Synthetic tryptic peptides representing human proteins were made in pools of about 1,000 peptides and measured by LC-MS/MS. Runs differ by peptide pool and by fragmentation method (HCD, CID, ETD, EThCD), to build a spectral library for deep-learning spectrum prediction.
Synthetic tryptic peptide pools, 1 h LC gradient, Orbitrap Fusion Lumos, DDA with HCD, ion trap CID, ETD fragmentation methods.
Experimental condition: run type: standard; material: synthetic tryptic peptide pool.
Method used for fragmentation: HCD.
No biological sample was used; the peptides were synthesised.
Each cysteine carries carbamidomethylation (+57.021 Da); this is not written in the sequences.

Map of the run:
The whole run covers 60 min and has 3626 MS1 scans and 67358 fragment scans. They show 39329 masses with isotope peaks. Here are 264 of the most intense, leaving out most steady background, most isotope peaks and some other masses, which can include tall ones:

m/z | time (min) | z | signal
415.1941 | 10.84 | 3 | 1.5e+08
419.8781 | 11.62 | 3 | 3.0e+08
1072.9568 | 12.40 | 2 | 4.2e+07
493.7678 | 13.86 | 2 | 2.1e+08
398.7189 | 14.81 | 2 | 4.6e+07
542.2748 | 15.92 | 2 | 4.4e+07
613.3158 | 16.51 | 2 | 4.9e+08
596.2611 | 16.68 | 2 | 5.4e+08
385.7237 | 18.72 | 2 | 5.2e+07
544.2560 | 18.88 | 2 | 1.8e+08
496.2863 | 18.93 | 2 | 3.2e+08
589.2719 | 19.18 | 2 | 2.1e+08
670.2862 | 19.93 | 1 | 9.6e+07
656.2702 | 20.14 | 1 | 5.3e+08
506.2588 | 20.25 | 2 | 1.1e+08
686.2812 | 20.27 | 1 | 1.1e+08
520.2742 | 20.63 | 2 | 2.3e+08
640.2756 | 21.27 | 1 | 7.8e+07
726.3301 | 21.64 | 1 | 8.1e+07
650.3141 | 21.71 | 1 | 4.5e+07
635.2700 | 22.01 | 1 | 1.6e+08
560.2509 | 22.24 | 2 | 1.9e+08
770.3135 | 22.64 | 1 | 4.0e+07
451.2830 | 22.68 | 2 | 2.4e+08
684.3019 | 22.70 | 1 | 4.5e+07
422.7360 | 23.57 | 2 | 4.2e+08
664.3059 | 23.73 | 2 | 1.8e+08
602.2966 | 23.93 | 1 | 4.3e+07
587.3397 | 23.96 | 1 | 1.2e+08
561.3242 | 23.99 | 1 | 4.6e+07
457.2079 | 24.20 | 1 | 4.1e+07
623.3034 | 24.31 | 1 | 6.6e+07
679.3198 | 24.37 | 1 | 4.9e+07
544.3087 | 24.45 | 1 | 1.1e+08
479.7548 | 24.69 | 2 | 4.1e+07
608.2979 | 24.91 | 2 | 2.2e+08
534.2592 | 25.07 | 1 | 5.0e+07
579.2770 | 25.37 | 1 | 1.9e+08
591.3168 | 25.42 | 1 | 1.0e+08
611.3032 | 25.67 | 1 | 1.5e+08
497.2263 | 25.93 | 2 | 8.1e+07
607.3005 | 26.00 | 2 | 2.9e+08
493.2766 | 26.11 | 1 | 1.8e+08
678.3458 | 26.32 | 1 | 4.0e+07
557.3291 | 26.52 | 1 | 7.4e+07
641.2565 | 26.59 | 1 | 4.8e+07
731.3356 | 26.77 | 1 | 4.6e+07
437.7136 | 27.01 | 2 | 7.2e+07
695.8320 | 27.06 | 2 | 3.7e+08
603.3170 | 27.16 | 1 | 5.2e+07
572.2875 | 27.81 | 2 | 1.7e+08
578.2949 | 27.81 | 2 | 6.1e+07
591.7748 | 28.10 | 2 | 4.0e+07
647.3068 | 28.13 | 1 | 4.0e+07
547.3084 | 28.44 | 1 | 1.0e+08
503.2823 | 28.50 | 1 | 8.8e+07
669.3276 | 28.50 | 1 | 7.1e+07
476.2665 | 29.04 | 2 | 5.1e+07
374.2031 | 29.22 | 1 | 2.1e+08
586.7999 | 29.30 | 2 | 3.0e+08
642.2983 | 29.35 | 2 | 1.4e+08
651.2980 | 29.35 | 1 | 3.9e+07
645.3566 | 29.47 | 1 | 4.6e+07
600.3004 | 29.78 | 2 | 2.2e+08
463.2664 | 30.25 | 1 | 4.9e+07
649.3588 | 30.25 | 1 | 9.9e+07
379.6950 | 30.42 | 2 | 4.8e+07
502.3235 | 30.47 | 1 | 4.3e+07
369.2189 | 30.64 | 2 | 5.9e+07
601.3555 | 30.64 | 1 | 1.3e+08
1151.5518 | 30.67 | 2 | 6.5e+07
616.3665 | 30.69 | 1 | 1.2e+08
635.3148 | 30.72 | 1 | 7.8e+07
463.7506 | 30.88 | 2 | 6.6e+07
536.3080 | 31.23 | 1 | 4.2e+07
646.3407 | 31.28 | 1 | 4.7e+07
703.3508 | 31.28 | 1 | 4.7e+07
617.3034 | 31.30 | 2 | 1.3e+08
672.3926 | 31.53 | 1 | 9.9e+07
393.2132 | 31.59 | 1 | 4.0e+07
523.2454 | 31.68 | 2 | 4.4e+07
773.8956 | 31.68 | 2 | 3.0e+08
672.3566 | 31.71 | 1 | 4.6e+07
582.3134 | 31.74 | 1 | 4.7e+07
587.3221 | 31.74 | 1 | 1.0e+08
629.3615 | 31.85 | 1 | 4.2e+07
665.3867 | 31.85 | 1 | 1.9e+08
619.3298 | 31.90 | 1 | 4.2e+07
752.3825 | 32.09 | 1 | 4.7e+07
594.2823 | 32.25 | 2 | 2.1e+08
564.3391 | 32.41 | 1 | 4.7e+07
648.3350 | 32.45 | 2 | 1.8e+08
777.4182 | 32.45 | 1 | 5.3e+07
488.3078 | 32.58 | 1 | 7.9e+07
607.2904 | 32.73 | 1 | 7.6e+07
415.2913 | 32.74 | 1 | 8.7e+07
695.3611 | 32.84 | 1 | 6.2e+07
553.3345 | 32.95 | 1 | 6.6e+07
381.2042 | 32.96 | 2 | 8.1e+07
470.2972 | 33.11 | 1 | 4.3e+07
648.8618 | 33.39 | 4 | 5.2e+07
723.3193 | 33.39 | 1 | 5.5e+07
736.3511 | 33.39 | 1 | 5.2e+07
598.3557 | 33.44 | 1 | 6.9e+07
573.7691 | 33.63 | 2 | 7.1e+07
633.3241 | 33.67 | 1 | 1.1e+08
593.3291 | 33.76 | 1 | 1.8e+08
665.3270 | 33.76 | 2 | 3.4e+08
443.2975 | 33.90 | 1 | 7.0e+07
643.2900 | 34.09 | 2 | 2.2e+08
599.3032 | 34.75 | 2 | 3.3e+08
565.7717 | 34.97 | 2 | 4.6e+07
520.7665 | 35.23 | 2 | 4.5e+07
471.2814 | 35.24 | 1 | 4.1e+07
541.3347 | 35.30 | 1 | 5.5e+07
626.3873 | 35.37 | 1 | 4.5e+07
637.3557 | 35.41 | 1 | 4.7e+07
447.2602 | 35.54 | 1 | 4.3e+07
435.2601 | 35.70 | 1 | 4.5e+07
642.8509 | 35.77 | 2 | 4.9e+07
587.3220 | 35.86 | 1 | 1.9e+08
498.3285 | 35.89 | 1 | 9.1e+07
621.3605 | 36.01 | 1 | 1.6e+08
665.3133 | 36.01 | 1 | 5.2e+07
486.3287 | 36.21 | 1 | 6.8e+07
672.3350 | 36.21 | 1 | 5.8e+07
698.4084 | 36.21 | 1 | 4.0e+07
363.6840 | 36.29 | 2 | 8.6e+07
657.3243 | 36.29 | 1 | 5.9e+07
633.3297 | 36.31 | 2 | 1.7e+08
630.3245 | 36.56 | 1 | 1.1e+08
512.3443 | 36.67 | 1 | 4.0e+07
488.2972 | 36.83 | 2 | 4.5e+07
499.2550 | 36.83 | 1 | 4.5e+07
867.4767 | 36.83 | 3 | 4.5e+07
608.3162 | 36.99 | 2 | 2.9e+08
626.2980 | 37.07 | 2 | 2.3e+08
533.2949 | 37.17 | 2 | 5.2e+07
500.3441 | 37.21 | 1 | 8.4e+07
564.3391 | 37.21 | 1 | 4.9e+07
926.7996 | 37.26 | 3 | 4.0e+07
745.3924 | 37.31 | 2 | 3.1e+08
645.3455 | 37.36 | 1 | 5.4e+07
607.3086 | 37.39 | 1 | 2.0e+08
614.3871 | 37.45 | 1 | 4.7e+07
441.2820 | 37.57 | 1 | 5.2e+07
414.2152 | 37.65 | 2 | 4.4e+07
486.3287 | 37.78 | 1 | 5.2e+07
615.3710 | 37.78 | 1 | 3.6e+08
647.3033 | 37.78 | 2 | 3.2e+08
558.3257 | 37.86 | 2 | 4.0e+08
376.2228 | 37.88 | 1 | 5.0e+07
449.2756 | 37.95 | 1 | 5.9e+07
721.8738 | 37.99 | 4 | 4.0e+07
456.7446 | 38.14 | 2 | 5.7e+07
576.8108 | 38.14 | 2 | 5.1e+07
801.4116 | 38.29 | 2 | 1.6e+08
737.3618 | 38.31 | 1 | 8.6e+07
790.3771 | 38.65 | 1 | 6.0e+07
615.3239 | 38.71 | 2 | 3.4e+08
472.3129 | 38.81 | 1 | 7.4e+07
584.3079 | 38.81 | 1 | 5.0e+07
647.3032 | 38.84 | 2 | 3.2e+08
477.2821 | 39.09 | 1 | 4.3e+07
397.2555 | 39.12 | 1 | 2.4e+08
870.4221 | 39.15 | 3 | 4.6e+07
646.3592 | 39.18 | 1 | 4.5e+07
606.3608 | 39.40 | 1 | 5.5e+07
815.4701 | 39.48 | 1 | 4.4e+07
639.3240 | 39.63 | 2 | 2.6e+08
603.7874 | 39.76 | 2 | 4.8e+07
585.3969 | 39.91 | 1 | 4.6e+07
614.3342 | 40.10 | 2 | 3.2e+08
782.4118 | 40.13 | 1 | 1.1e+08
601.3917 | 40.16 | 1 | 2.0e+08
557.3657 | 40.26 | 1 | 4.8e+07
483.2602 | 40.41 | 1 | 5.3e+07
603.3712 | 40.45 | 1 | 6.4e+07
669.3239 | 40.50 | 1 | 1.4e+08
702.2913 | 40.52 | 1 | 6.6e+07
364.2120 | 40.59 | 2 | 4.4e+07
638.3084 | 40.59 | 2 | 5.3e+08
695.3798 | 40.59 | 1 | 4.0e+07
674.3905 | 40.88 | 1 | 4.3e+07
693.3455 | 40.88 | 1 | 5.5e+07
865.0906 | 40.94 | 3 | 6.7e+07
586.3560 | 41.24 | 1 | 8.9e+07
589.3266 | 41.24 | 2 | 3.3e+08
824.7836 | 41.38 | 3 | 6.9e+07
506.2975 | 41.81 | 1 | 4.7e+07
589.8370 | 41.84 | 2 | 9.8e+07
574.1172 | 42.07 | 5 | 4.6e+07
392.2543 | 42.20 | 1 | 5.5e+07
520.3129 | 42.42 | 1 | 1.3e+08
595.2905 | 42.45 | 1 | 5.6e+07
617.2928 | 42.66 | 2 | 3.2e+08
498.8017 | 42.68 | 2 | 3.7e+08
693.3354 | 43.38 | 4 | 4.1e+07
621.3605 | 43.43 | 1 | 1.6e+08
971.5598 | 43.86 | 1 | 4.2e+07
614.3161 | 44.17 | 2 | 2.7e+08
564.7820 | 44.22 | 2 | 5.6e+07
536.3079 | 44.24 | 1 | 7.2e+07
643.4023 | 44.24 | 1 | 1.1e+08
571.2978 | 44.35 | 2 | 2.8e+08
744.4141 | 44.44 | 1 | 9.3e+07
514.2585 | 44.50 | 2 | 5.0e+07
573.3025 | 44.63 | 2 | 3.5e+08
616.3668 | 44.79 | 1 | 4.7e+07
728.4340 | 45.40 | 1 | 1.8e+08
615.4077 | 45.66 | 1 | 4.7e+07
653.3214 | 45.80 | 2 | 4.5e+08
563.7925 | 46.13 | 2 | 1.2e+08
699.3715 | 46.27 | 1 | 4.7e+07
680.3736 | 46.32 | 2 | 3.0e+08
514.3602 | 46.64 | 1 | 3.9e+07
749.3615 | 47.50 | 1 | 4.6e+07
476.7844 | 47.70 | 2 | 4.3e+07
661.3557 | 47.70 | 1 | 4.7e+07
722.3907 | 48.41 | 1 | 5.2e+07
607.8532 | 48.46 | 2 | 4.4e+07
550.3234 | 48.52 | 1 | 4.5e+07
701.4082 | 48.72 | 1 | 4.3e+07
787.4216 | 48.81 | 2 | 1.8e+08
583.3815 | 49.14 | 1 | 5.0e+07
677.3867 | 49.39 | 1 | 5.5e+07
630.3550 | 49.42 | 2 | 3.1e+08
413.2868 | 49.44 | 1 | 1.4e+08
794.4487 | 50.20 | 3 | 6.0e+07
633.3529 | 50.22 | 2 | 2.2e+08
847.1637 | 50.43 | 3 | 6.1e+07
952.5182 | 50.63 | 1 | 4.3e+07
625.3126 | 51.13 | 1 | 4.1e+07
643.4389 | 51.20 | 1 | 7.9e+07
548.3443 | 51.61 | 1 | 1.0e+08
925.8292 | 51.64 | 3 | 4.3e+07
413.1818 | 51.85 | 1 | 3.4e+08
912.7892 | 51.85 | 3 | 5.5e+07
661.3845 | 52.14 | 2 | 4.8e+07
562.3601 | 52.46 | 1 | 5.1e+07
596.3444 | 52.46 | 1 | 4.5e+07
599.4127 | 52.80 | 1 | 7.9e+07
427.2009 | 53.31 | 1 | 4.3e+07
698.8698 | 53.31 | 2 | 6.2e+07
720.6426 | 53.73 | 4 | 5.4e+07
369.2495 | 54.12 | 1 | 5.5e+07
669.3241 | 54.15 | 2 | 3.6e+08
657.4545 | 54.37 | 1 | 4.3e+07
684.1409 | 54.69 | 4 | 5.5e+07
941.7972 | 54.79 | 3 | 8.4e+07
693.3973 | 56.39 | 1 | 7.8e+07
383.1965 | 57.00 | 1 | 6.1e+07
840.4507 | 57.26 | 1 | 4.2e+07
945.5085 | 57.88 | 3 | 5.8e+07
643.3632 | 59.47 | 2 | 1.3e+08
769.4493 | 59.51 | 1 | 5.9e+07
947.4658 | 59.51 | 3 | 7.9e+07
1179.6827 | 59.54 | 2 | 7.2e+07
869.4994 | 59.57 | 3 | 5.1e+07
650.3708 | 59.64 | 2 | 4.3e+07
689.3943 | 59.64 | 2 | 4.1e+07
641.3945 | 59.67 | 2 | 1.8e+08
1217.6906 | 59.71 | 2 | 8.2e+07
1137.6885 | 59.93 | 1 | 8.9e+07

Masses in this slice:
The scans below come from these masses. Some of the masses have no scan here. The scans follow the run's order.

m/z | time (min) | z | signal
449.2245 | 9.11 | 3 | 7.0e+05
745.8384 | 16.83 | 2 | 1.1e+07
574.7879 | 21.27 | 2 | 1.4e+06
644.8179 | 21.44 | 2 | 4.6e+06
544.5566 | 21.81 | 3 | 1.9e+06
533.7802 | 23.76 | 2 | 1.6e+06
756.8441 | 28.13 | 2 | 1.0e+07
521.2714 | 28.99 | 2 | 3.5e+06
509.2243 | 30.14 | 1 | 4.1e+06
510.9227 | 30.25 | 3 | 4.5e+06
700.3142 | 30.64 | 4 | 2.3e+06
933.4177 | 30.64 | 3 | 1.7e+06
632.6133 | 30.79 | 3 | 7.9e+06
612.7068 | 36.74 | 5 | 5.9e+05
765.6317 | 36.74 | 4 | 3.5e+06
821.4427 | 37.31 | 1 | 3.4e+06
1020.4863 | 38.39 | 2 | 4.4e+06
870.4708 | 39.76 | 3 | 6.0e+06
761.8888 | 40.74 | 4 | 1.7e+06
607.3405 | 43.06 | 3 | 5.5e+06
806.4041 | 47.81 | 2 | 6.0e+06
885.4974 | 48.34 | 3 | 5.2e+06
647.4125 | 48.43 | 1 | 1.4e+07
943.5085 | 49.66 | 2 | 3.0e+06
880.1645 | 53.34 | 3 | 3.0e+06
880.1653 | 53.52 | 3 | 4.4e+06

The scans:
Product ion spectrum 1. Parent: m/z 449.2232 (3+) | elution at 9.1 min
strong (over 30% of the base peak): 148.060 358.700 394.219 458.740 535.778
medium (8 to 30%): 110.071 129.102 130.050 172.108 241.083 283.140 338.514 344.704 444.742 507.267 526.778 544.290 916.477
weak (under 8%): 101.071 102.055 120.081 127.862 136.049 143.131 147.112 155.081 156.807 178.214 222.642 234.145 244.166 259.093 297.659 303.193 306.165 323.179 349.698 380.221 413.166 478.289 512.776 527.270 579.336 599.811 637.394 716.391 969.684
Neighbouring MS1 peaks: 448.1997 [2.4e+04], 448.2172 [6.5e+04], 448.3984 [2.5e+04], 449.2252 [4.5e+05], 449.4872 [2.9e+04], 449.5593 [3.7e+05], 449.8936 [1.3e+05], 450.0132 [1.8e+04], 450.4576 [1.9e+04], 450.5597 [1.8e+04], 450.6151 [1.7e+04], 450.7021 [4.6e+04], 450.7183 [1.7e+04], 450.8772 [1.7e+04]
What it could be:
1) RHLATHAEPGQE - 99%
Marked peaks:
- Imm-Q, 101.071
- Imm-E, 102.055
- Imm-H, 110.071
- y1-H2O+, 130.050
- y1+, 148.060
- internal-PG, 155.081
- y2-NH3+, 259.093
- internal-PGQ, 283.140
- b6-H2O++, 349.698
- b6++, 358.700
- b7++, 394.219
- y4-NH3+, 413.166
- b8++, 458.740
- b4+, 478.289
- b9++, 507.267
- b10-H2O++, 526.778
- b10-H2O++ iso1, 527.270
- b10++, 535.778
- b5+, 579.336
- b11++, 599.811
- b6+, 716.391
- b8+, 916.477

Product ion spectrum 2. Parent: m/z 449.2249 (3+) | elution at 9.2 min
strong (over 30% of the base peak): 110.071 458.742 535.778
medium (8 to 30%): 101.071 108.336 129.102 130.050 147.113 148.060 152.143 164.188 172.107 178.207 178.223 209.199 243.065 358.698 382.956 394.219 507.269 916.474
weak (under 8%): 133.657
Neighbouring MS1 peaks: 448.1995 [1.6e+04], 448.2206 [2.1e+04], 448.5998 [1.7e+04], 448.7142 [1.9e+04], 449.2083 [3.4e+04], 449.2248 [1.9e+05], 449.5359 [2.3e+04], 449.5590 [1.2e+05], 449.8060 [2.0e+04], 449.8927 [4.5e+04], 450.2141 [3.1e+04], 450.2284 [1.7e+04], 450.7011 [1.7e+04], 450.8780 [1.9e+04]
Same precursor as scan 1 and at about the same time. Recurring here: that scan's b6++, b7++, b8+, b8++, b9++, b10++ and y1+.
What it could be:
1) RHLATHAEPGQE - 99%
Marked peaks:
- Imm-Q, 101.071
- Imm-H, 110.071
- y1-H2O+, 130.050
- y1+, 148.060
- b6++, 358.698
- b7++, 394.219
- b8++, 458.742
- b9++, 507.269
- b10++, 535.778
- b8+, 916.474

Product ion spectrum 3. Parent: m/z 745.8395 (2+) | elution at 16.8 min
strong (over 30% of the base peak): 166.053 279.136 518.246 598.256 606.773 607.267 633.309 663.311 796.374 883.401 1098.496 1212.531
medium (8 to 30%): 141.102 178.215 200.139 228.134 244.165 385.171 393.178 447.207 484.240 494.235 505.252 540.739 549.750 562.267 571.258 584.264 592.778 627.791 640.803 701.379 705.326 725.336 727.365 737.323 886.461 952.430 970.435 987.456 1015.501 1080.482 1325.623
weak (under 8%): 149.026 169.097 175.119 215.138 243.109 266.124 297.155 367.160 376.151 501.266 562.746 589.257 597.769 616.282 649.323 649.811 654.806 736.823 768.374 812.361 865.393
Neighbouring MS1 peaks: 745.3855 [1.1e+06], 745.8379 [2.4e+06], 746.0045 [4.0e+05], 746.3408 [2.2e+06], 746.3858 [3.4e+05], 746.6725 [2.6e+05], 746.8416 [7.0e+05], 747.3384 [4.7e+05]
What it could be:
1) APAQHQYSSQNLM(ox) - 99%
Marked peaks:
- a2+, 141.102
- y1+, 166.053
- b2+, 169.097
- internal-NL-CO, 200.139
- y2-CH4SO+, 215.138
- internal-NL, 228.134
- internal-QN, 243.109
- internal-QH, 266.124
- y2+, 279.136
- internal-PAQ, 297.155
- y3-NH3+, 376.151
- y3+, 393.178
- b5+, 505.252
- b10-H2O++, 540.739
- b10++, 549.750
- internal-PAQHQ, 562.267
- b11-H2O++, 597.769
- b11-NH3++, 598.256
- b11++, 606.773
- b11++ iso1, 607.267
- b6-NH3+, 616.282
- b6+, 633.309
- b12-NH3++, 654.806
- b12++, 663.311
- internal-PAQHQY, 725.336
- parent-H2O++, 736.823
- parent-NH3++, 737.323
- a7+, 768.374
- b7+, 796.374
- b8-H2O+, 865.393
- b8+, 883.401
- b9-H2O+, 952.430
- b9+, 970.435
- b10-H2O+, 1080.482
- b10+, 1098.496
- b11+, 1212.531
- b12+, 1325.623

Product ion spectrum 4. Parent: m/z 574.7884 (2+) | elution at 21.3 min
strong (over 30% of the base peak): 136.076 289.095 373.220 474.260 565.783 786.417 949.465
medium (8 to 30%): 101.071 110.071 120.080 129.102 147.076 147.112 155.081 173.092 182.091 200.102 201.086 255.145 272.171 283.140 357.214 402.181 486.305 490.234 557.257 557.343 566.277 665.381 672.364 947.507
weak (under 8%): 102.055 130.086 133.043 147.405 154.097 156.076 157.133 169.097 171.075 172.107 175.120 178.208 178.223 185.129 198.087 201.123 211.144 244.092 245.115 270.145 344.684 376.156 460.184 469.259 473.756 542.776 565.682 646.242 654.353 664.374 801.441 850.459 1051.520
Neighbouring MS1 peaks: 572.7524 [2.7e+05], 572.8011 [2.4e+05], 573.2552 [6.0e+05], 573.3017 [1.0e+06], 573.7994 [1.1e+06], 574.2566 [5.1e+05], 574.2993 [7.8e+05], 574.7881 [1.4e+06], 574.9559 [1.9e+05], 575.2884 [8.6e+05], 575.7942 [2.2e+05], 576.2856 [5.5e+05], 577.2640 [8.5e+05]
What it could be:
1) QAYNDAITPR - 99%
Marked peaks:
- a1+, 101.071
- Imm-Y, 136.076
- internal-AI-CO, 157.133
- a2+, 172.107
- y1+, 175.120
- b2-H2O+, 182.091
- internal-AI, 185.129
- b2+, 200.102
- y2-NH3+, 255.145
- y2+, 272.171
- y3+, 373.220
- b4-NH3+, 460.184
- y4+, 486.305
- y5+, 557.343
- parent-H2O++, 565.783
- parent-NH3++, 566.277
- b6-NH3+, 646.242
- y6-H2O+, 654.353
- y6+, 672.364
- y7+, 786.417
- y8+, 949.465

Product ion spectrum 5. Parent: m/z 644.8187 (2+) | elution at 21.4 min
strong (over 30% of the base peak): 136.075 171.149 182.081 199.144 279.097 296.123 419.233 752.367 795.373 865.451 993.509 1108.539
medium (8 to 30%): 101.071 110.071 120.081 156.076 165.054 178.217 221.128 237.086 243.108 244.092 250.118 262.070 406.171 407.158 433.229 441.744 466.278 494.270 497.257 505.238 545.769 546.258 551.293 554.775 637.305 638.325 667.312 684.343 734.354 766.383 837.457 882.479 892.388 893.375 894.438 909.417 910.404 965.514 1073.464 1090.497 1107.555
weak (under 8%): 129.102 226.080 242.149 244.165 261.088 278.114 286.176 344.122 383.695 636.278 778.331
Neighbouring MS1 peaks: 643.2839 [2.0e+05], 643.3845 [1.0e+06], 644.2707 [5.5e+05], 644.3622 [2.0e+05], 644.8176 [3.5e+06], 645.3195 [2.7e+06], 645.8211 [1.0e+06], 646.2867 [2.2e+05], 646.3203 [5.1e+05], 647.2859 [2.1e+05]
What it could be:
1) VVSAHGSNLQNY - 99%
Marked peaks:
- Imm-Q, 101.071
- Imm-H, 110.071
- Imm-Y, 136.075
- a2+, 171.149
- y1+, 182.081
- b2+, 199.144
- internal-LQ, 242.149
- internal-QN, 243.108
- y2-H2O+, 278.114
- y2-NH3+, 279.097
- b3+, 286.176
- y2+, 296.123
- y3-H2O+, 406.171
- y3-NH3+, 407.158
- b9++, 433.229
- a5+, 466.278
- b5+, 494.270
- b10++, 497.257
- b6+, 551.293
- b7+, 638.325
- b8-H2O+, 734.354
- b8+, 752.367
- y7-NH3+, 778.331
- a9+, 837.457
- b9+, 865.451
- a10+, 965.514
- b10+, 993.509
- y10-NH3+, 1073.464
- y10+, 1090.497
- b11+, 1107.555

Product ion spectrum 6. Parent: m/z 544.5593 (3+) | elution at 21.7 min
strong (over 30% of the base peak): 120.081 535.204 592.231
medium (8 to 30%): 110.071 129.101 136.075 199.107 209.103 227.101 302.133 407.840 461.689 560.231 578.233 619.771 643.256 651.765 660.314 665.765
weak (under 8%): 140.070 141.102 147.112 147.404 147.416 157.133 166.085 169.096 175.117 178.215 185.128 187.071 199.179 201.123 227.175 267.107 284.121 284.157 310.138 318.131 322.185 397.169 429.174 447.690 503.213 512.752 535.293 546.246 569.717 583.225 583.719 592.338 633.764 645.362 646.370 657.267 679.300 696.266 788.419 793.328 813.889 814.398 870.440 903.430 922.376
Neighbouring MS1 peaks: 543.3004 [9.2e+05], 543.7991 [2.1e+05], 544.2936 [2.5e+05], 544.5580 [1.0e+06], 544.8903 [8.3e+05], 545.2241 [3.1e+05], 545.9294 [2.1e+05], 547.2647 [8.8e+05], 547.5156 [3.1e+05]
What it could be:
1) HEQFHNEM(ox)NFPEG - 90%
Marked peaks:
- Imm-H, 110.071
- Imm-F, 120.081
- y2-H2O+, 187.071
- internal-PE-CO, 199.107
- internal-PE, 227.101
- b2+, 267.107
- y3-H2O+, 284.121
- y3+, 302.133
- b6++, 397.169
- b7++, 461.689
- b8++, 535.204
- b9-H2O++, 583.225
- b9-NH3++, 583.719
- b9++, 592.231
- b10++, 665.765
- b5+, 679.300
- b6+, 793.328
- b7+, 922.376

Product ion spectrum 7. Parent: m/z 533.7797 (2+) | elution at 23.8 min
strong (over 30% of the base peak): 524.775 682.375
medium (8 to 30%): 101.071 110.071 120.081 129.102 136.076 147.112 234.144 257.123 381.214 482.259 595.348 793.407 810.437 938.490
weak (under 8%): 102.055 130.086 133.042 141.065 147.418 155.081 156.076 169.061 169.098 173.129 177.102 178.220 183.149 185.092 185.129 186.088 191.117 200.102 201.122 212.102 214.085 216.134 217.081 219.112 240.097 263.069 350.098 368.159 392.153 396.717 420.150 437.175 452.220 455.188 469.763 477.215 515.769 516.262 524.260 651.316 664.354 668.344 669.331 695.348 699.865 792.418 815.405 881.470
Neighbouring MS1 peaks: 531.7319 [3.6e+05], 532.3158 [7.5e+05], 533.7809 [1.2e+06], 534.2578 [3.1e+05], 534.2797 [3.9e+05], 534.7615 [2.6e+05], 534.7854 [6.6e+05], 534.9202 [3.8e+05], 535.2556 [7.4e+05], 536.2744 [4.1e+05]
What it could be:
1) QGAQSLTFSK - 99%
Marked peaks:
- a1+, 101.071
- Imm-F, 120.081
- y1-H2O+, 129.102
- y1-NH3+, 130.086
- y1+, 147.112
- b2-NH3+, 169.061
- internal-SL-CO, 173.129
- b2+, 186.088
- internal-AQ, 200.102
- internal-SL, 201.122
- y2-H2O+, 216.134
- y2+, 234.144
- b3-NH3+, 240.097
- b3+, 257.123
- b4-NH3+, 368.159
- y3+, 381.214
- y7-H2O++, 396.717
- b5-NH3+, 455.188
- y4+, 482.259
- parent-H2O++, 524.775
- y5+, 595.348
- y6-H2O+, 664.354
- b7-H2O+, 668.344
- b7-NH3+, 669.331
- y6+, 682.375
- y7-H2O+, 792.418
- y7-NH3+, 793.407
- y7+, 810.437
- b8-H2O+, 815.405
- y8+, 881.470
- y9+, 938.490

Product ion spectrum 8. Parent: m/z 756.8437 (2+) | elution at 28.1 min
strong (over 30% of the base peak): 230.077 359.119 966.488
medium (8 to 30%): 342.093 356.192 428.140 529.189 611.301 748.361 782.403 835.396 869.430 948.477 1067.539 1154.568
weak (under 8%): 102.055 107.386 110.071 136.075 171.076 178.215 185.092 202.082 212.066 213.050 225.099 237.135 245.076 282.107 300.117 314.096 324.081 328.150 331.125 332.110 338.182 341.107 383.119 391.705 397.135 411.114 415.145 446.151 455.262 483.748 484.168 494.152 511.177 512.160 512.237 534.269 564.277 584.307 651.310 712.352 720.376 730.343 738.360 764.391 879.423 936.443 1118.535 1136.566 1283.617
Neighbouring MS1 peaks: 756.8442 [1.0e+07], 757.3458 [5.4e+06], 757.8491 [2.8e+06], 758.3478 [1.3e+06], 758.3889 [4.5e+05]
What it could be:
1) NDESTPSPTEVHSL - 99%
Marked peaks:
- Imm-E, 102.055
- Imm-H, 110.071
- internal-PS, 185.092
- a2+, 202.082
- b2-H2O+, 212.066
- b2-NH3+, 213.050
- internal-HS, 225.099
- b2+, 230.077
- internal-VH, 237.135
- internal-DE, 245.076
- internal-DES-H2O, 314.096
- internal-PTE, 328.150
- a3+, 331.125
- internal-DES, 332.110
- y3-H2O+, 338.182
- b3-H2O+, 341.107
- b3-NH3+, 342.093
- y3+, 356.192
- b3+, 359.119
- y7++, 391.705
- b4-H2O+, 428.140
- b4+, 446.151
- y4+, 455.262
- y9++, 483.748
- internal-PSPTE, 512.237
- b5-H2O+, 529.189
- y10++, 534.269
- internal-PTEVH, 564.277
- y5+, 584.307
- internal-PSPTEV, 611.301
- internal-PTEVHS, 651.310
- y7-H2O+, 764.391
- y7+, 782.403
- y8+, 869.430
- y9-H2O+, 948.477
- y9+, 966.488
- y10+, 1067.539
- y11-H2O+, 1136.566
- y11+, 1154.568
- y12+, 1283.617

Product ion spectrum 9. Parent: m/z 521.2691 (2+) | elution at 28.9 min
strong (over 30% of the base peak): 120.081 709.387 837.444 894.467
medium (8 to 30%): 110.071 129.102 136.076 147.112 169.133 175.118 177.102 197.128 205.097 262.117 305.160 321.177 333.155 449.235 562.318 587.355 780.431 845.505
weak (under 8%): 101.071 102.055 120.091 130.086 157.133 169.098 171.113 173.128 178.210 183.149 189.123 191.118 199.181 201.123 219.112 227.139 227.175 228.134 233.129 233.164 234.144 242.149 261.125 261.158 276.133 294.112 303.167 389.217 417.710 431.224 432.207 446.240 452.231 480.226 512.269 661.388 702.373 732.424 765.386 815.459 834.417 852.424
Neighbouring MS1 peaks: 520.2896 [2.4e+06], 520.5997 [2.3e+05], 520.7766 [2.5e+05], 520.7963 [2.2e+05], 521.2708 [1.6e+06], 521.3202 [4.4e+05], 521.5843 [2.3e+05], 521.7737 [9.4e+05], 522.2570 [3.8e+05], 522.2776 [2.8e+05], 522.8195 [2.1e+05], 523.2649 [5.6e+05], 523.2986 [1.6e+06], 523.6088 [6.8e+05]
What it could be:
1) FGGAFIQSSK - 90%
Marked peaks:
- Imm-Q, 101.071
- Imm-F, 120.081
- y1-H2O+, 129.102
- y1-NH3+, 130.086
- y1+, 147.112
- a2+, 177.102
- internal-AF-CO, 191.118
- b2+, 205.097
- internal-AF, 219.112
- internal-FI-CO, 233.164
- y2+, 234.144
- internal-IQ, 242.149
- internal-FI, 261.158
- b3+, 262.117
- internal-GAF, 276.133
- y3-H2O+, 303.167
- a4+, 305.160
- y3+, 321.177
- b4+, 333.155
- internal-FIQ, 389.217
- y4-H2O+, 431.224
- y4-NH3+, 432.207
- y4+, 449.235
- a5+, 452.231
- b5+, 480.226
- parent-H2O++, 512.269
- y5+, 562.318
- y6+, 709.387
- y7+, 780.431
- y8+, 837.444
- y9+, 894.467

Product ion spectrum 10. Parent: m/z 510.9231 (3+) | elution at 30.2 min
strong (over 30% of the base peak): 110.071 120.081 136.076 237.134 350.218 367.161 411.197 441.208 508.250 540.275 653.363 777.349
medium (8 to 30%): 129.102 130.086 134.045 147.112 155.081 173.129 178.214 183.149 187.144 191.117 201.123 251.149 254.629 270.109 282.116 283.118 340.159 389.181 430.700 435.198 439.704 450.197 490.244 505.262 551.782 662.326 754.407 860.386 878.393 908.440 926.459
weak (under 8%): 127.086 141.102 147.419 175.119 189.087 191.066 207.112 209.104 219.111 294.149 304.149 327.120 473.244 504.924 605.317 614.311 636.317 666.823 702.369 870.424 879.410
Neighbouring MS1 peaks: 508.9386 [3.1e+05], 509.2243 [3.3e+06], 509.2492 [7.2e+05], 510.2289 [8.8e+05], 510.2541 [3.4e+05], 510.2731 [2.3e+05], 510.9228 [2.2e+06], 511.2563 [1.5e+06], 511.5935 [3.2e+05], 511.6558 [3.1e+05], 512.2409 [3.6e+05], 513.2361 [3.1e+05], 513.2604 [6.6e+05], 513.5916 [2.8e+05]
What it could be:
1) TTHAPPGDTLVHLGD - 99%
Marked peaks:
- Imm-H, 110.071
- internal-PG-CO, 127.086
- y1+, 134.045
- internal-PG, 155.081
- y2+, 191.066
- internal-HA, 209.104
- internal-VH, 237.134
- internal-HL, 251.149
- b5++, 254.629
- internal-PGD, 270.109
- b6-H2O++, 294.149
- y3+, 304.149
- b3+, 340.159
- internal-LVH, 350.218
- internal-PPGD, 367.161
- b8++, 389.181
- b4+, 411.197
- b9-H2O++, 430.700
- b9++, 439.704
- y4+, 441.208
- b5-H2O+, 490.244
- parent-H2O+++, 504.924
- b5+, 508.250
- y5+, 540.275
- y11-H2O++, 551.782
- b12++, 614.311
- y6+, 653.363
- b7+, 662.326
- y7+, 754.407
- b8+, 777.349
- b9-H2O+, 860.386
- b9+, 878.393
- b9+ iso1, 879.410
- y9-H2O+, 908.440
- y9+, 926.459

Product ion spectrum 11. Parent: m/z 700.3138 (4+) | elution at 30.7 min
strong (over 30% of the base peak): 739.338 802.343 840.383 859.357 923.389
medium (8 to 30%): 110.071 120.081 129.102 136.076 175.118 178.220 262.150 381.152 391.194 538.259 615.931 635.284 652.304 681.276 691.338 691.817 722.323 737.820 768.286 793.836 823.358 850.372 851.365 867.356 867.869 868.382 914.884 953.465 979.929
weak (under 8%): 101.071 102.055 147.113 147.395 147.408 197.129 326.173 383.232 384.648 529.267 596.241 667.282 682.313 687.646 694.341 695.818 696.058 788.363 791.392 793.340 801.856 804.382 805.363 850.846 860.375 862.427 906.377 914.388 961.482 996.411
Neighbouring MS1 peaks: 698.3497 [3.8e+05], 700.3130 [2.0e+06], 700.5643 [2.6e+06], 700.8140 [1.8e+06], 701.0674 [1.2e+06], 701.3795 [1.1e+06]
What it could be:
1) DQHSQGDVENNHIENQLTSNFESR - 99%
Marked peaks:
- Imm-Q, 101.071
- Imm-E, 102.055
- Imm-H, 110.071
- Imm-F, 120.081
- y1+, 175.118
- y2+, 262.150
- b3+, 381.152
- b7++, 384.648
- y3+, 391.194
- y4+, 538.259
- b5+, 596.241
- b16+++, 615.931
- y5-NH3+, 635.284
- y5+, 652.304
- b12++, 681.276
- parent-H2O++++, 695.818
- parent-NH3++++, 696.058
- b13++, 737.820
- y6+, 739.338
- b7+, 768.286
- b14-H2O++, 793.340
- b14-NH3++, 793.836
- b14++, 802.343
- y7-NH3+, 823.358
- y7+, 840.383
- b15-NH3++, 850.846
- b15++, 859.357
- b8+, 867.356
- b16-H2O++, 914.388
- b16-NH3++, 914.884
- b16++, 923.389
- y8+, 953.465
- b17++, 979.929
- b9+, 996.411

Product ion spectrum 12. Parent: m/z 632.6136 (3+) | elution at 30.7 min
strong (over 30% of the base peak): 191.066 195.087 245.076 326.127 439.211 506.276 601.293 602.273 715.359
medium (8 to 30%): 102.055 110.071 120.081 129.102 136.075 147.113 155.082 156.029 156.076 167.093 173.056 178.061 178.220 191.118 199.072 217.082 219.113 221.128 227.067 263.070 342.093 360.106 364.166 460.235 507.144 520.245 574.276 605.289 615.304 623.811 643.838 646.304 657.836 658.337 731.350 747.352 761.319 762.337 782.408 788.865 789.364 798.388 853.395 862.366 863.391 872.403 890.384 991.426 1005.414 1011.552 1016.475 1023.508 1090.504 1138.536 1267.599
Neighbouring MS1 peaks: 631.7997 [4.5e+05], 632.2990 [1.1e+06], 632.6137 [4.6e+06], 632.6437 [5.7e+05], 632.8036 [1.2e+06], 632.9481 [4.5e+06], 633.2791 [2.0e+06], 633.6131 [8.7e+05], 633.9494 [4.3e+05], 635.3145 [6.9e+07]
What it could be:
1) GHMLYLTGDRGIM(ox)DEDG - 99%
Marked peaks:
- Imm-E, 102.055
- Imm-H, 110.071
- Imm-Y, 136.075
- a2+, 167.093
- y2-H2O+, 173.056
- y2+, 191.066
- b2+, 195.087
- internal-DE-CO, 217.082
- internal-DE-H2O, 227.067
- internal-DE, 245.076
- internal-M(ox)D, 263.070
- b3+, 326.127
- internal-DED-H2O, 342.093
- internal-DED, 360.106
- b4+, 439.211
- internal-M(ox)DED, 507.144
- a5+, 574.276
- b11++, 601.293
- b5+, 602.273
- b12++, 657.836
- b12++ iso1, 658.337
- b6+, 715.359
- b13++, 731.350
- b14++, 788.865
- b14++ iso1, 789.364
- b7-H2O+, 798.388
- b15++, 853.395

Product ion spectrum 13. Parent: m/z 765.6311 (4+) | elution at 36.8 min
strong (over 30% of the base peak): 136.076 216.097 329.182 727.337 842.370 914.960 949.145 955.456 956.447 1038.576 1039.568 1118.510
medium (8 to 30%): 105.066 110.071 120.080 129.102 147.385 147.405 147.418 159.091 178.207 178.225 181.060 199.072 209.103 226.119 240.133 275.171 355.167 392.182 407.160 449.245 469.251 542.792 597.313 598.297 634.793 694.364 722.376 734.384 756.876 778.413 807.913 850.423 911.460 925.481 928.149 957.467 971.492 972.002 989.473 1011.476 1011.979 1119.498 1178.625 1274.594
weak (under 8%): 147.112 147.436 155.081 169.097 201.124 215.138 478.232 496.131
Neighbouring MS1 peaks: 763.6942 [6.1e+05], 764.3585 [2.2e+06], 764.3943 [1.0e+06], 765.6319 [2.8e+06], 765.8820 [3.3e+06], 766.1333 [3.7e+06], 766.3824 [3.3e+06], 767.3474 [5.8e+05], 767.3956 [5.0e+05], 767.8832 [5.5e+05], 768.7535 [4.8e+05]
What it could be:
1) SQLLAHQFIWNM(ox)KTNIYLDEEGHQK - 98%
Marked peaks:
- Imm-H, 110.071
- Imm-F, 120.080
- y1-H2O+, 129.102
- Imm-Y, 136.076
- y1+, 147.112
- Imm-W, 159.091
- b2-NH3+, 199.072
- internal-AH, 209.103
- b2+, 216.097
- y2+, 275.171
- b3+, 329.182
- y6-H2O++, 355.167
- internal-YLD, 392.182
- y4+, 469.251
- y8++, 478.232
- y5+, 598.297
- y6+, 727.337
- b7+, 778.413
- y7+, 842.370
- b15++, 914.960
- b8+, 925.481
- y8+, 955.456
- y8+ iso1, 956.447
- y8+ iso2, 957.467
- b16++, 971.492
- y16++, 1011.476
- y16++ iso1, 1011.979
- b9+, 1038.576
- b9+ iso1, 1039.568
- y9+, 1118.510
- y9+ iso1, 1119.498

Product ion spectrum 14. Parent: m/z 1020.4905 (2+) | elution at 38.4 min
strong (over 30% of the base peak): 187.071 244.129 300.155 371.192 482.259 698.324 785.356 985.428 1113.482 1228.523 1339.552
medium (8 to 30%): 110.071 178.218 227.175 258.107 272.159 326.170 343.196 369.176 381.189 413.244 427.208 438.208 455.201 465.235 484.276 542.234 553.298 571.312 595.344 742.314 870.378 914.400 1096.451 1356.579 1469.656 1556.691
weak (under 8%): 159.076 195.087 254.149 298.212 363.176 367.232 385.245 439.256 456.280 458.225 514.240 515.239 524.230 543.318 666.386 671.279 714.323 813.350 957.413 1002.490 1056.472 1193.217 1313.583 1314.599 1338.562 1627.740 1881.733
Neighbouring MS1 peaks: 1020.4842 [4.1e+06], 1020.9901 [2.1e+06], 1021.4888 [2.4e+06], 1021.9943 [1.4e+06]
What it could be:
1) GEILASLQDGAAESPYGHPAG - 99%
Marked peaks:
- Imm-H, 110.071
- a2+, 159.076
- b2+, 187.071
- internal-GH, 195.087
- internal-IL, 227.175
- y3+, 244.129
- a3+, 272.159
- internal-ILA, 298.212
- b3+, 300.155
- y4-H2O+, 363.176
- y4+, 381.189
- internal-ILAS, 385.245
- y5+, 438.208
- internal-PYGH, 455.201
- a5+, 456.280
- b5+, 484.276
- a6+, 543.318
- b6-H2O+, 553.298
- b6+, 571.312
- b7-H2O+, 666.386
- y7+, 698.324
- y8+, 785.356
- y9+, 914.400
- y10+, 985.428
- y11+, 1056.472
- y13+, 1228.523
- y14-H2O+, 1338.562
- y14-NH3+, 1339.552
- y14+, 1356.579
- y15+, 1469.656
- y16+, 1556.691
- y17+, 1627.740

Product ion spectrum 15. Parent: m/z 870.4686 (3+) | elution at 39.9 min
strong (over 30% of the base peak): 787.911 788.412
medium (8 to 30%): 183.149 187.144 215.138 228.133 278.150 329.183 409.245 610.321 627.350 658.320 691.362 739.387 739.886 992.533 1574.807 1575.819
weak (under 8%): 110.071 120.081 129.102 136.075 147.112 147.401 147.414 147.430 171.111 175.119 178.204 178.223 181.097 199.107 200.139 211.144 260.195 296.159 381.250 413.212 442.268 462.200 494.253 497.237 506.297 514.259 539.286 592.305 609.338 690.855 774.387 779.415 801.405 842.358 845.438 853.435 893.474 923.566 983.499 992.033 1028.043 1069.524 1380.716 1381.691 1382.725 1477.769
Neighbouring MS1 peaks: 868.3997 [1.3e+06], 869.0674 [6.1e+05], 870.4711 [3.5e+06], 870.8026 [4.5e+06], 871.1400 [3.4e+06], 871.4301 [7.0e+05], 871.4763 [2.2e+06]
What it could be:
1) TLNLNAPTPIPPPITSHAGQEEALK - 99%
Marked peaks:
- Imm-H, 110.071
- y1-H2O+, 129.102
- y1+, 147.112
- internal-PT-CO, 171.111
- internal-PT-H2O, 181.097
- internal-PI-CO, 183.149
- a2+, 187.144
- internal-PT, 199.107
- internal-LN-CO, 200.139
- internal-PI, 211.144
- b2+, 215.138
- internal-LN, 228.133
- y2+, 260.195
- internal-PTP-H2O, 278.150
- internal-PTP, 296.159
- b3+, 329.183
- internal-PTPI, 409.245
- internal-NLNA, 413.212
- b4+, 442.268
- internal-PTPIP, 506.297
- b5-NH3+, 539.286
- b6-H2O+, 609.338
- b6-NH3+, 610.321
- b6+, 627.350
- y13++, 690.855
- y13++ iso1, 691.362
- y14++, 739.387
- y14++ iso1, 739.886
- y7+, 774.387
- y15-NH3++, 779.415
- y15++, 787.911
- y15++ iso1, 788.412
- y8+, 845.438
- y19-NH3++, 983.499
- y19++, 992.033
- y19++ iso1, 992.533
- y10+, 1069.524
- y13+, 1380.716
- y14+, 1477.769
- y15+, 1574.807
- y15+ iso1, 1575.819

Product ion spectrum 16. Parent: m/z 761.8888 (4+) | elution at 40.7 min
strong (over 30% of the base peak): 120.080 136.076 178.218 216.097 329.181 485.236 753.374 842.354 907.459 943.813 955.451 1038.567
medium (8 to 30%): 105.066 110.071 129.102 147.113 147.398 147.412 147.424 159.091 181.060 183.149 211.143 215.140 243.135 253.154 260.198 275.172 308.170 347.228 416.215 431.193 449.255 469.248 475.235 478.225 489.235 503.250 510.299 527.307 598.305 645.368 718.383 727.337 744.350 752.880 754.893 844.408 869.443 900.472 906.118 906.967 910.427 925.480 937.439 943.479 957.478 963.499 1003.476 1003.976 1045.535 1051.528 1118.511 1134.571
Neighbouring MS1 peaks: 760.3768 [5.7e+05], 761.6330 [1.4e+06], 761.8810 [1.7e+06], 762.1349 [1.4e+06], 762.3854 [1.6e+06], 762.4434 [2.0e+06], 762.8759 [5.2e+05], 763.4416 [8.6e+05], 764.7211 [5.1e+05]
What it could be:
1) SQLLAHQFIWNMKTNIYLDEEGHQK as its M+1 isotope - 90%
Marked peaks:
- Imm-H, 110.071
- Imm-F, 120.080
- y1-H2O+, 129.102
- Imm-Y, 136.076
- y1+, 147.113
- Imm-W, 159.091
- b2+, 216.097
- y2+, 275.172
- b3+, 329.181
- y4+, 469.248
- internal-NMKT, 475.235
- y8++, 478.225
- y5+, 598.305
- y6+, 727.337
- y7+, 842.354
- y20+++, 844.408
- b15++, 906.967
- b8-H2O+, 907.459
- y15++, 910.427
- b8+, 925.480
- y8-H2O+, 937.439
- y23+++, 943.479
- y23+++ iso1, 943.813
- y8+, 955.451
- b16++, 963.499
- y16++, 1003.476
- y16++ iso1, 1003.976
- b9+, 1038.567
- y9+, 1118.511

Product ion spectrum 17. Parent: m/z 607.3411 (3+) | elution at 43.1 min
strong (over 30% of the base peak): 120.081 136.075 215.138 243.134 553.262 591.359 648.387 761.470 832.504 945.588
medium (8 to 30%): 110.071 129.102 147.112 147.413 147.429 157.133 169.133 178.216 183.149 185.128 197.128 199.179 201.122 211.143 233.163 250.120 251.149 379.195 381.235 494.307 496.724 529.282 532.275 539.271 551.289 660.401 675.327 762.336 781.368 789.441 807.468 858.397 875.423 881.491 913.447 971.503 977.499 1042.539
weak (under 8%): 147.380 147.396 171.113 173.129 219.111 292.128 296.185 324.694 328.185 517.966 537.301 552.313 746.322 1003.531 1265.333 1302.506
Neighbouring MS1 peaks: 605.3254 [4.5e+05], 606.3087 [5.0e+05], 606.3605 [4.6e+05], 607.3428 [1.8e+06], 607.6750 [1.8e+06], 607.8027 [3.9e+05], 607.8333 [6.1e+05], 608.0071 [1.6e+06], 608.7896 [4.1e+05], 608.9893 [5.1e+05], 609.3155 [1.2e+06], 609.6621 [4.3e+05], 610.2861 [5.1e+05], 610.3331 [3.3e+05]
What it could be:
1) LENYQNLLALGPPLHK - 99%
Marked peaks:
- Imm-H, 110.071
- y1-H2O+, 129.102
- Imm-Y, 136.075
- y1+, 147.112
- internal-LA-CO, 157.133
- internal-LG, 171.113
- internal-PL-CO, 183.149
- internal-LA, 185.128
- internal-PL, 211.143
- a2+, 215.138
- b2+, 243.134
- internal-LH, 251.149
- internal-YQ, 292.128
- y5++, 296.185
- y6++, 324.694
- y7++, 381.235
- y4+, 494.307
- y5+, 591.359
- y6+, 648.387
- y7+, 761.470
- b6+, 762.336
- y14++, 789.441
- y8+, 832.504
- b7-NH3+, 858.397
- b7+, 875.423
- y9+, 945.588

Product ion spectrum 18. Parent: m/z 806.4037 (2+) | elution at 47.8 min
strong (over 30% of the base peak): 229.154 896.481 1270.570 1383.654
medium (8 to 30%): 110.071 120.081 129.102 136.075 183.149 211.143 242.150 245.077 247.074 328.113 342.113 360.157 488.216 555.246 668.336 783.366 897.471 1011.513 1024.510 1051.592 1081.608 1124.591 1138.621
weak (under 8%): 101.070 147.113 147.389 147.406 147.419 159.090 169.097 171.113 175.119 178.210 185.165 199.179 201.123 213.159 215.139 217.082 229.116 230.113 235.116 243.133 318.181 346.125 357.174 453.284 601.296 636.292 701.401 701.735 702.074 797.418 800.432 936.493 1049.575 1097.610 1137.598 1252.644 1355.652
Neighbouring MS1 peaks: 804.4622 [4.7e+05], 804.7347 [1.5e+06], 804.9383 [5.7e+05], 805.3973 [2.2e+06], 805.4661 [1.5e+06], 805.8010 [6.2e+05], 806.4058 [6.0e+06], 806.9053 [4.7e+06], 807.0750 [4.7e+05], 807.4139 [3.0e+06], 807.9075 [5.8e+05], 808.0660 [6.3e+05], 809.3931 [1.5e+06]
What it could be:
1) MDIQLDPARDDLPL - 99%
Marked peaks:
- Imm-Q, 101.070
- internal-PA, 169.097
- internal-DI-CO, 201.123
- y2-H2O+, 211.143
- internal-DI, 229.116
- y2+, 229.154
- internal-IQ, 242.150
- b2+, 247.074
- internal-DIQ, 357.174
- b3+, 360.157
- b4+, 488.216
- internal-PARDD, 555.246
- b5+, 601.296
- internal-PARDDL, 668.336
- y8+, 896.481
- y8+ iso1, 897.471
- y9+, 1011.513
- y10+, 1124.591
- y11+, 1252.644
- b11+, 1270.570
- a12+, 1355.652
- b12+, 1383.654

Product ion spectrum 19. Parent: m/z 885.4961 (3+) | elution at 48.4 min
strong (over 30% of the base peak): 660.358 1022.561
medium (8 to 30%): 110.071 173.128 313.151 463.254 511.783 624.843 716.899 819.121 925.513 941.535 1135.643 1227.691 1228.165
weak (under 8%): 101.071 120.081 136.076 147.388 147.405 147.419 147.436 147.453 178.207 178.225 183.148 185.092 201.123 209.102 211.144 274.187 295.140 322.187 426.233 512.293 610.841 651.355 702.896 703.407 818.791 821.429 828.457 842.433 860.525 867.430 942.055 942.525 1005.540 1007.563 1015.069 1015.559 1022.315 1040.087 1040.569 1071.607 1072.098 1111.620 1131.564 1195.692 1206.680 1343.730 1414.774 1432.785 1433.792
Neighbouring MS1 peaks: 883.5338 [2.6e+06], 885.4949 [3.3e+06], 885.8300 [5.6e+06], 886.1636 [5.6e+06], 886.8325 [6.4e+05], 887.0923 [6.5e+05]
What it could be:
1) TVPSQIM(ox)GLVVVAHALPPPTINEVR - 99%
Marked peaks:
- Imm-Q, 101.071
- Imm-H, 110.071
- a2+, 173.128
- internal-LP-CO, 183.148
- internal-PS, 185.092
- b2+, 201.123
- internal-AH, 209.102
- internal-LP, 211.144
- y2+, 274.187
- internal-PSQ-H2O, 295.140
- internal-PSQ, 313.151
- internal-HAL, 322.187
- internal-PSQI, 426.233
- y8++, 463.254
- y9++, 511.783
- y9++ iso1, 512.293
- y23+++, 818.791
- y23+++ iso1, 819.121
- y7+, 828.457
- y8+, 925.513
- y9-NH3+, 1005.540
- y19++, 1015.069
- y19++ iso1, 1015.559
- y9+, 1022.561
- y20++, 1071.607
- y20++ iso1, 1072.098
- y10+, 1135.643
- y11+, 1206.680
- y12+, 1343.730
- y13+, 1414.774

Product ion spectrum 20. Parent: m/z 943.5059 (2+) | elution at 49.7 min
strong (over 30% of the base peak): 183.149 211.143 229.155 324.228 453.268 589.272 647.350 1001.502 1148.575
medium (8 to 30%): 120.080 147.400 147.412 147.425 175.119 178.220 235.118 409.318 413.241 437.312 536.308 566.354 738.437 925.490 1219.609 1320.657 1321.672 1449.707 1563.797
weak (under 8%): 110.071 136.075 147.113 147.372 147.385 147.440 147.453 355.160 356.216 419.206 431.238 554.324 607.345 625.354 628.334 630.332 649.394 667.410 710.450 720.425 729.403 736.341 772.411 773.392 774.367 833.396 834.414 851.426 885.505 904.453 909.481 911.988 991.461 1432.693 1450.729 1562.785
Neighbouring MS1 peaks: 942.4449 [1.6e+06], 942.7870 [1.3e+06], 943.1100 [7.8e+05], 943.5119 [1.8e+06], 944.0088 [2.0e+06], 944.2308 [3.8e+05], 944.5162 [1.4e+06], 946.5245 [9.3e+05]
What it could be:
1) LPILETAFPAGEPHPSPL - 99%
Marked peaks:
- Imm-H, 110.071
- Imm-F, 120.080
- a2+, 183.149
- b2+, 211.143
- y2+, 229.155
- internal-PH, 235.118
- b3+, 324.228
- internal-PAGE, 355.160
- internal-ILE, 356.216
- a4+, 409.318
- y4+, 413.241
- internal-PHPS, 419.206
- b4+, 437.312
- internal-PILE, 453.268
- internal-PILET, 554.324
- b5+, 566.354
- internal-PAGEPH, 589.272
- internal-PILETA, 625.354
- y6+, 647.350
- b6-H2O+, 649.394
- b6+, 667.410
- a7+, 710.450
- b7-H2O+, 720.425
- b7+, 738.437
- b8+, 885.505
- y9+, 904.453
- y10+, 1001.502
- y11+, 1148.575
- y12+, 1219.609
- y13+, 1320.657
- y13+ iso1, 1321.672
- y14+, 1449.707
- y14+ iso1, 1450.729
- y15+, 1562.785

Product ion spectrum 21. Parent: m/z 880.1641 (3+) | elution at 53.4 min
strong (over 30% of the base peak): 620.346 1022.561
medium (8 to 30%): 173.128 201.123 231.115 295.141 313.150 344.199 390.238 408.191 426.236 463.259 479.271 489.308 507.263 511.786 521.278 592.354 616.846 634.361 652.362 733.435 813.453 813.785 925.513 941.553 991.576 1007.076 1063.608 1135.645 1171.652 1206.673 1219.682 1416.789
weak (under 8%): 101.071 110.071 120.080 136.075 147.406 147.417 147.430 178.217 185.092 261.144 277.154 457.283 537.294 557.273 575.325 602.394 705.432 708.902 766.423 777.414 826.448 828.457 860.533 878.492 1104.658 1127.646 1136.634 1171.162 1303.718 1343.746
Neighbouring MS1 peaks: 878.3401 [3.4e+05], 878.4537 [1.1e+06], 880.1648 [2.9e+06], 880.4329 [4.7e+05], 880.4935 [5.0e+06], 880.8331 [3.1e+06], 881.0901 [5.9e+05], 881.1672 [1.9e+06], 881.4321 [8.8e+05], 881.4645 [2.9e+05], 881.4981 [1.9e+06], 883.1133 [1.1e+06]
Relative to scan 19, the neutral mass is about 16.00 Da lighter. The peaks in common include that scan's y7+, y8+, y8++, y9+, y9++, y10+, y11+ and y12+. Shifted by that mass, divided by the ion's charge: that scan's y19++ to 1007.076, y20++ to 1063.608, y23+++ to 813.453.
What it could be:
1) TVPSQIMGLVVVAHALPPPTINEVR - 99%
Marked peaks:
- Imm-Q, 101.071
- Imm-H, 110.071
- a2+, 173.128
- b2+, 201.123
- internal-PSQ-H2O, 295.141
- internal-PSQ, 313.150
- internal-PSQI, 426.236
- y8++, 463.259
- y9++, 511.786
- internal-PSQIM, 557.273
- internal-PPPTIN, 620.346
- y23+++, 813.453
- y23+++ iso1, 813.785
- y7+, 828.457
- y8+, 925.513
- y18++, 941.553
- y19++, 1007.076
- y9+, 1022.561
- y20++, 1063.608
- y21++, 1127.646
- y10+, 1135.645
- y10+ iso1, 1136.634
- y22++, 1171.162
- y22++ iso1, 1171.652
- y11+, 1206.673
- y23++, 1219.682
- y12+, 1343.746

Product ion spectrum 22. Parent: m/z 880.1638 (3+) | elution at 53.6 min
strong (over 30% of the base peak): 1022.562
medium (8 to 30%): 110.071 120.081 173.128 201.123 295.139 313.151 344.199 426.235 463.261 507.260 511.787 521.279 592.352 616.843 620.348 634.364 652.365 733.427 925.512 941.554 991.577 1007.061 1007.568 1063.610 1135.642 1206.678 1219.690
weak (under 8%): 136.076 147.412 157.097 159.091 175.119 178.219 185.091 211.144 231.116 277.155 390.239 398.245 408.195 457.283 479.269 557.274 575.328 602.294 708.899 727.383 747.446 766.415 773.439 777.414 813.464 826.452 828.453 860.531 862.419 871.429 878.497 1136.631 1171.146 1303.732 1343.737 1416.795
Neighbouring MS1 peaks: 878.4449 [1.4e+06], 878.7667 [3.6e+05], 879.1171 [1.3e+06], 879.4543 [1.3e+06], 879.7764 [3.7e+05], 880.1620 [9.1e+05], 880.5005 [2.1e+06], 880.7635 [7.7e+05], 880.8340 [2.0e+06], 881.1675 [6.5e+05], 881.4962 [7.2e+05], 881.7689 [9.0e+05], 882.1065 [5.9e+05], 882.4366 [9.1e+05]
Same precursor as scan 21 and at about the same time. Recurring here: scan 21's y11+, y12+, y18++, y19++, y20++, y22++, y23++ and y23+++.
What it could be:
1) TVPSQIMGLVVVAHALPPPTINEVR - 99%
Marked peaks:
- Imm-H, 110.071
- internal-PS-CO, 157.097
- a2+, 173.128
- y1+, 175.119
- internal-PS, 185.091
- b2+, 201.123
- internal-LP, 211.144
- internal-PSQ-H2O, 295.139
- internal-PSQ, 313.151
- internal-PSQI, 426.235
- y8++, 463.261
- y9++, 511.787
- internal-PSQIM, 557.274
- internal-PPPTIN, 620.348
- y23+++, 813.464
- y7+, 828.453
- y8+, 925.512
- y18++, 941.554
- y19++, 1007.061
- y19++ iso1, 1007.568
- y9+, 1022.562
- y20++, 1063.610
- y10+, 1135.642
- y10+ iso1, 1136.631
- y22++, 1171.146
- y11+, 1206.678
- y23++, 1219.690
- y12+, 1343.737

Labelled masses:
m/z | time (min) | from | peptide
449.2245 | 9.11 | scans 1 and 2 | RHLATHAEPGQE
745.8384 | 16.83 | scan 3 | APAQHQYSSQNLM(ox)
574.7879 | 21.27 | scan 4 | QAYNDAITPR
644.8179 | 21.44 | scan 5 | VVSAHGSNLQNY
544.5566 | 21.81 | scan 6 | HEQFHNEM(ox)NFPEG
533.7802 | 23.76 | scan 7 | QGAQSLTFSK
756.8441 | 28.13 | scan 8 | NDESTPSPTEVHSL
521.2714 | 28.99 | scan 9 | FGGAFIQSSK
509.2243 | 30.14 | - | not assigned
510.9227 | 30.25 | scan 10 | TTHAPPGDTLVHLGD
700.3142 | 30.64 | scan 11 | DQHSQGDVENNHIENQLTSNFESR
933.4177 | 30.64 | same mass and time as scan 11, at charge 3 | DQHSQGDVENNHIENQLTSNFESR
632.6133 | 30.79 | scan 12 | GHMLYLTGDRGIM(ox)DEDG
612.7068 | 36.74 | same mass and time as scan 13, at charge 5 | SQLLAHQFIWNM(ox)KTNIYLDEEGHQK
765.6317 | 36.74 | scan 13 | SQLLAHQFIWNM(ox)KTNIYLDEEGHQK
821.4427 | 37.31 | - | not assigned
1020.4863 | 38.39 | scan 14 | GEILASLQDGAAESPYGHPAG
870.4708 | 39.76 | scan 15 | TLNLNAPTPIPPPITSHAGQEEALK
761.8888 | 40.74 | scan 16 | SQLLAHQFIWNMKTNIYLDEEGHQK as its M+1 isotope
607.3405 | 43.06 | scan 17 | LENYQNLLALGPPLHK
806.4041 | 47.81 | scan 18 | MDIQLDPARDDLPL
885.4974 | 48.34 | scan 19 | TVPSQIM(ox)GLVVVAHALPPPTINEVR
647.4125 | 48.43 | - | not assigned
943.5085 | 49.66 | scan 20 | LPILETAFPAGEPHPSPL
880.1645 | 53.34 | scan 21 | TVPSQIMGLVVVAHALPPPTINEVR
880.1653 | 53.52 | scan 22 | TVPSQIMGLVVVAHALPPPTINEVR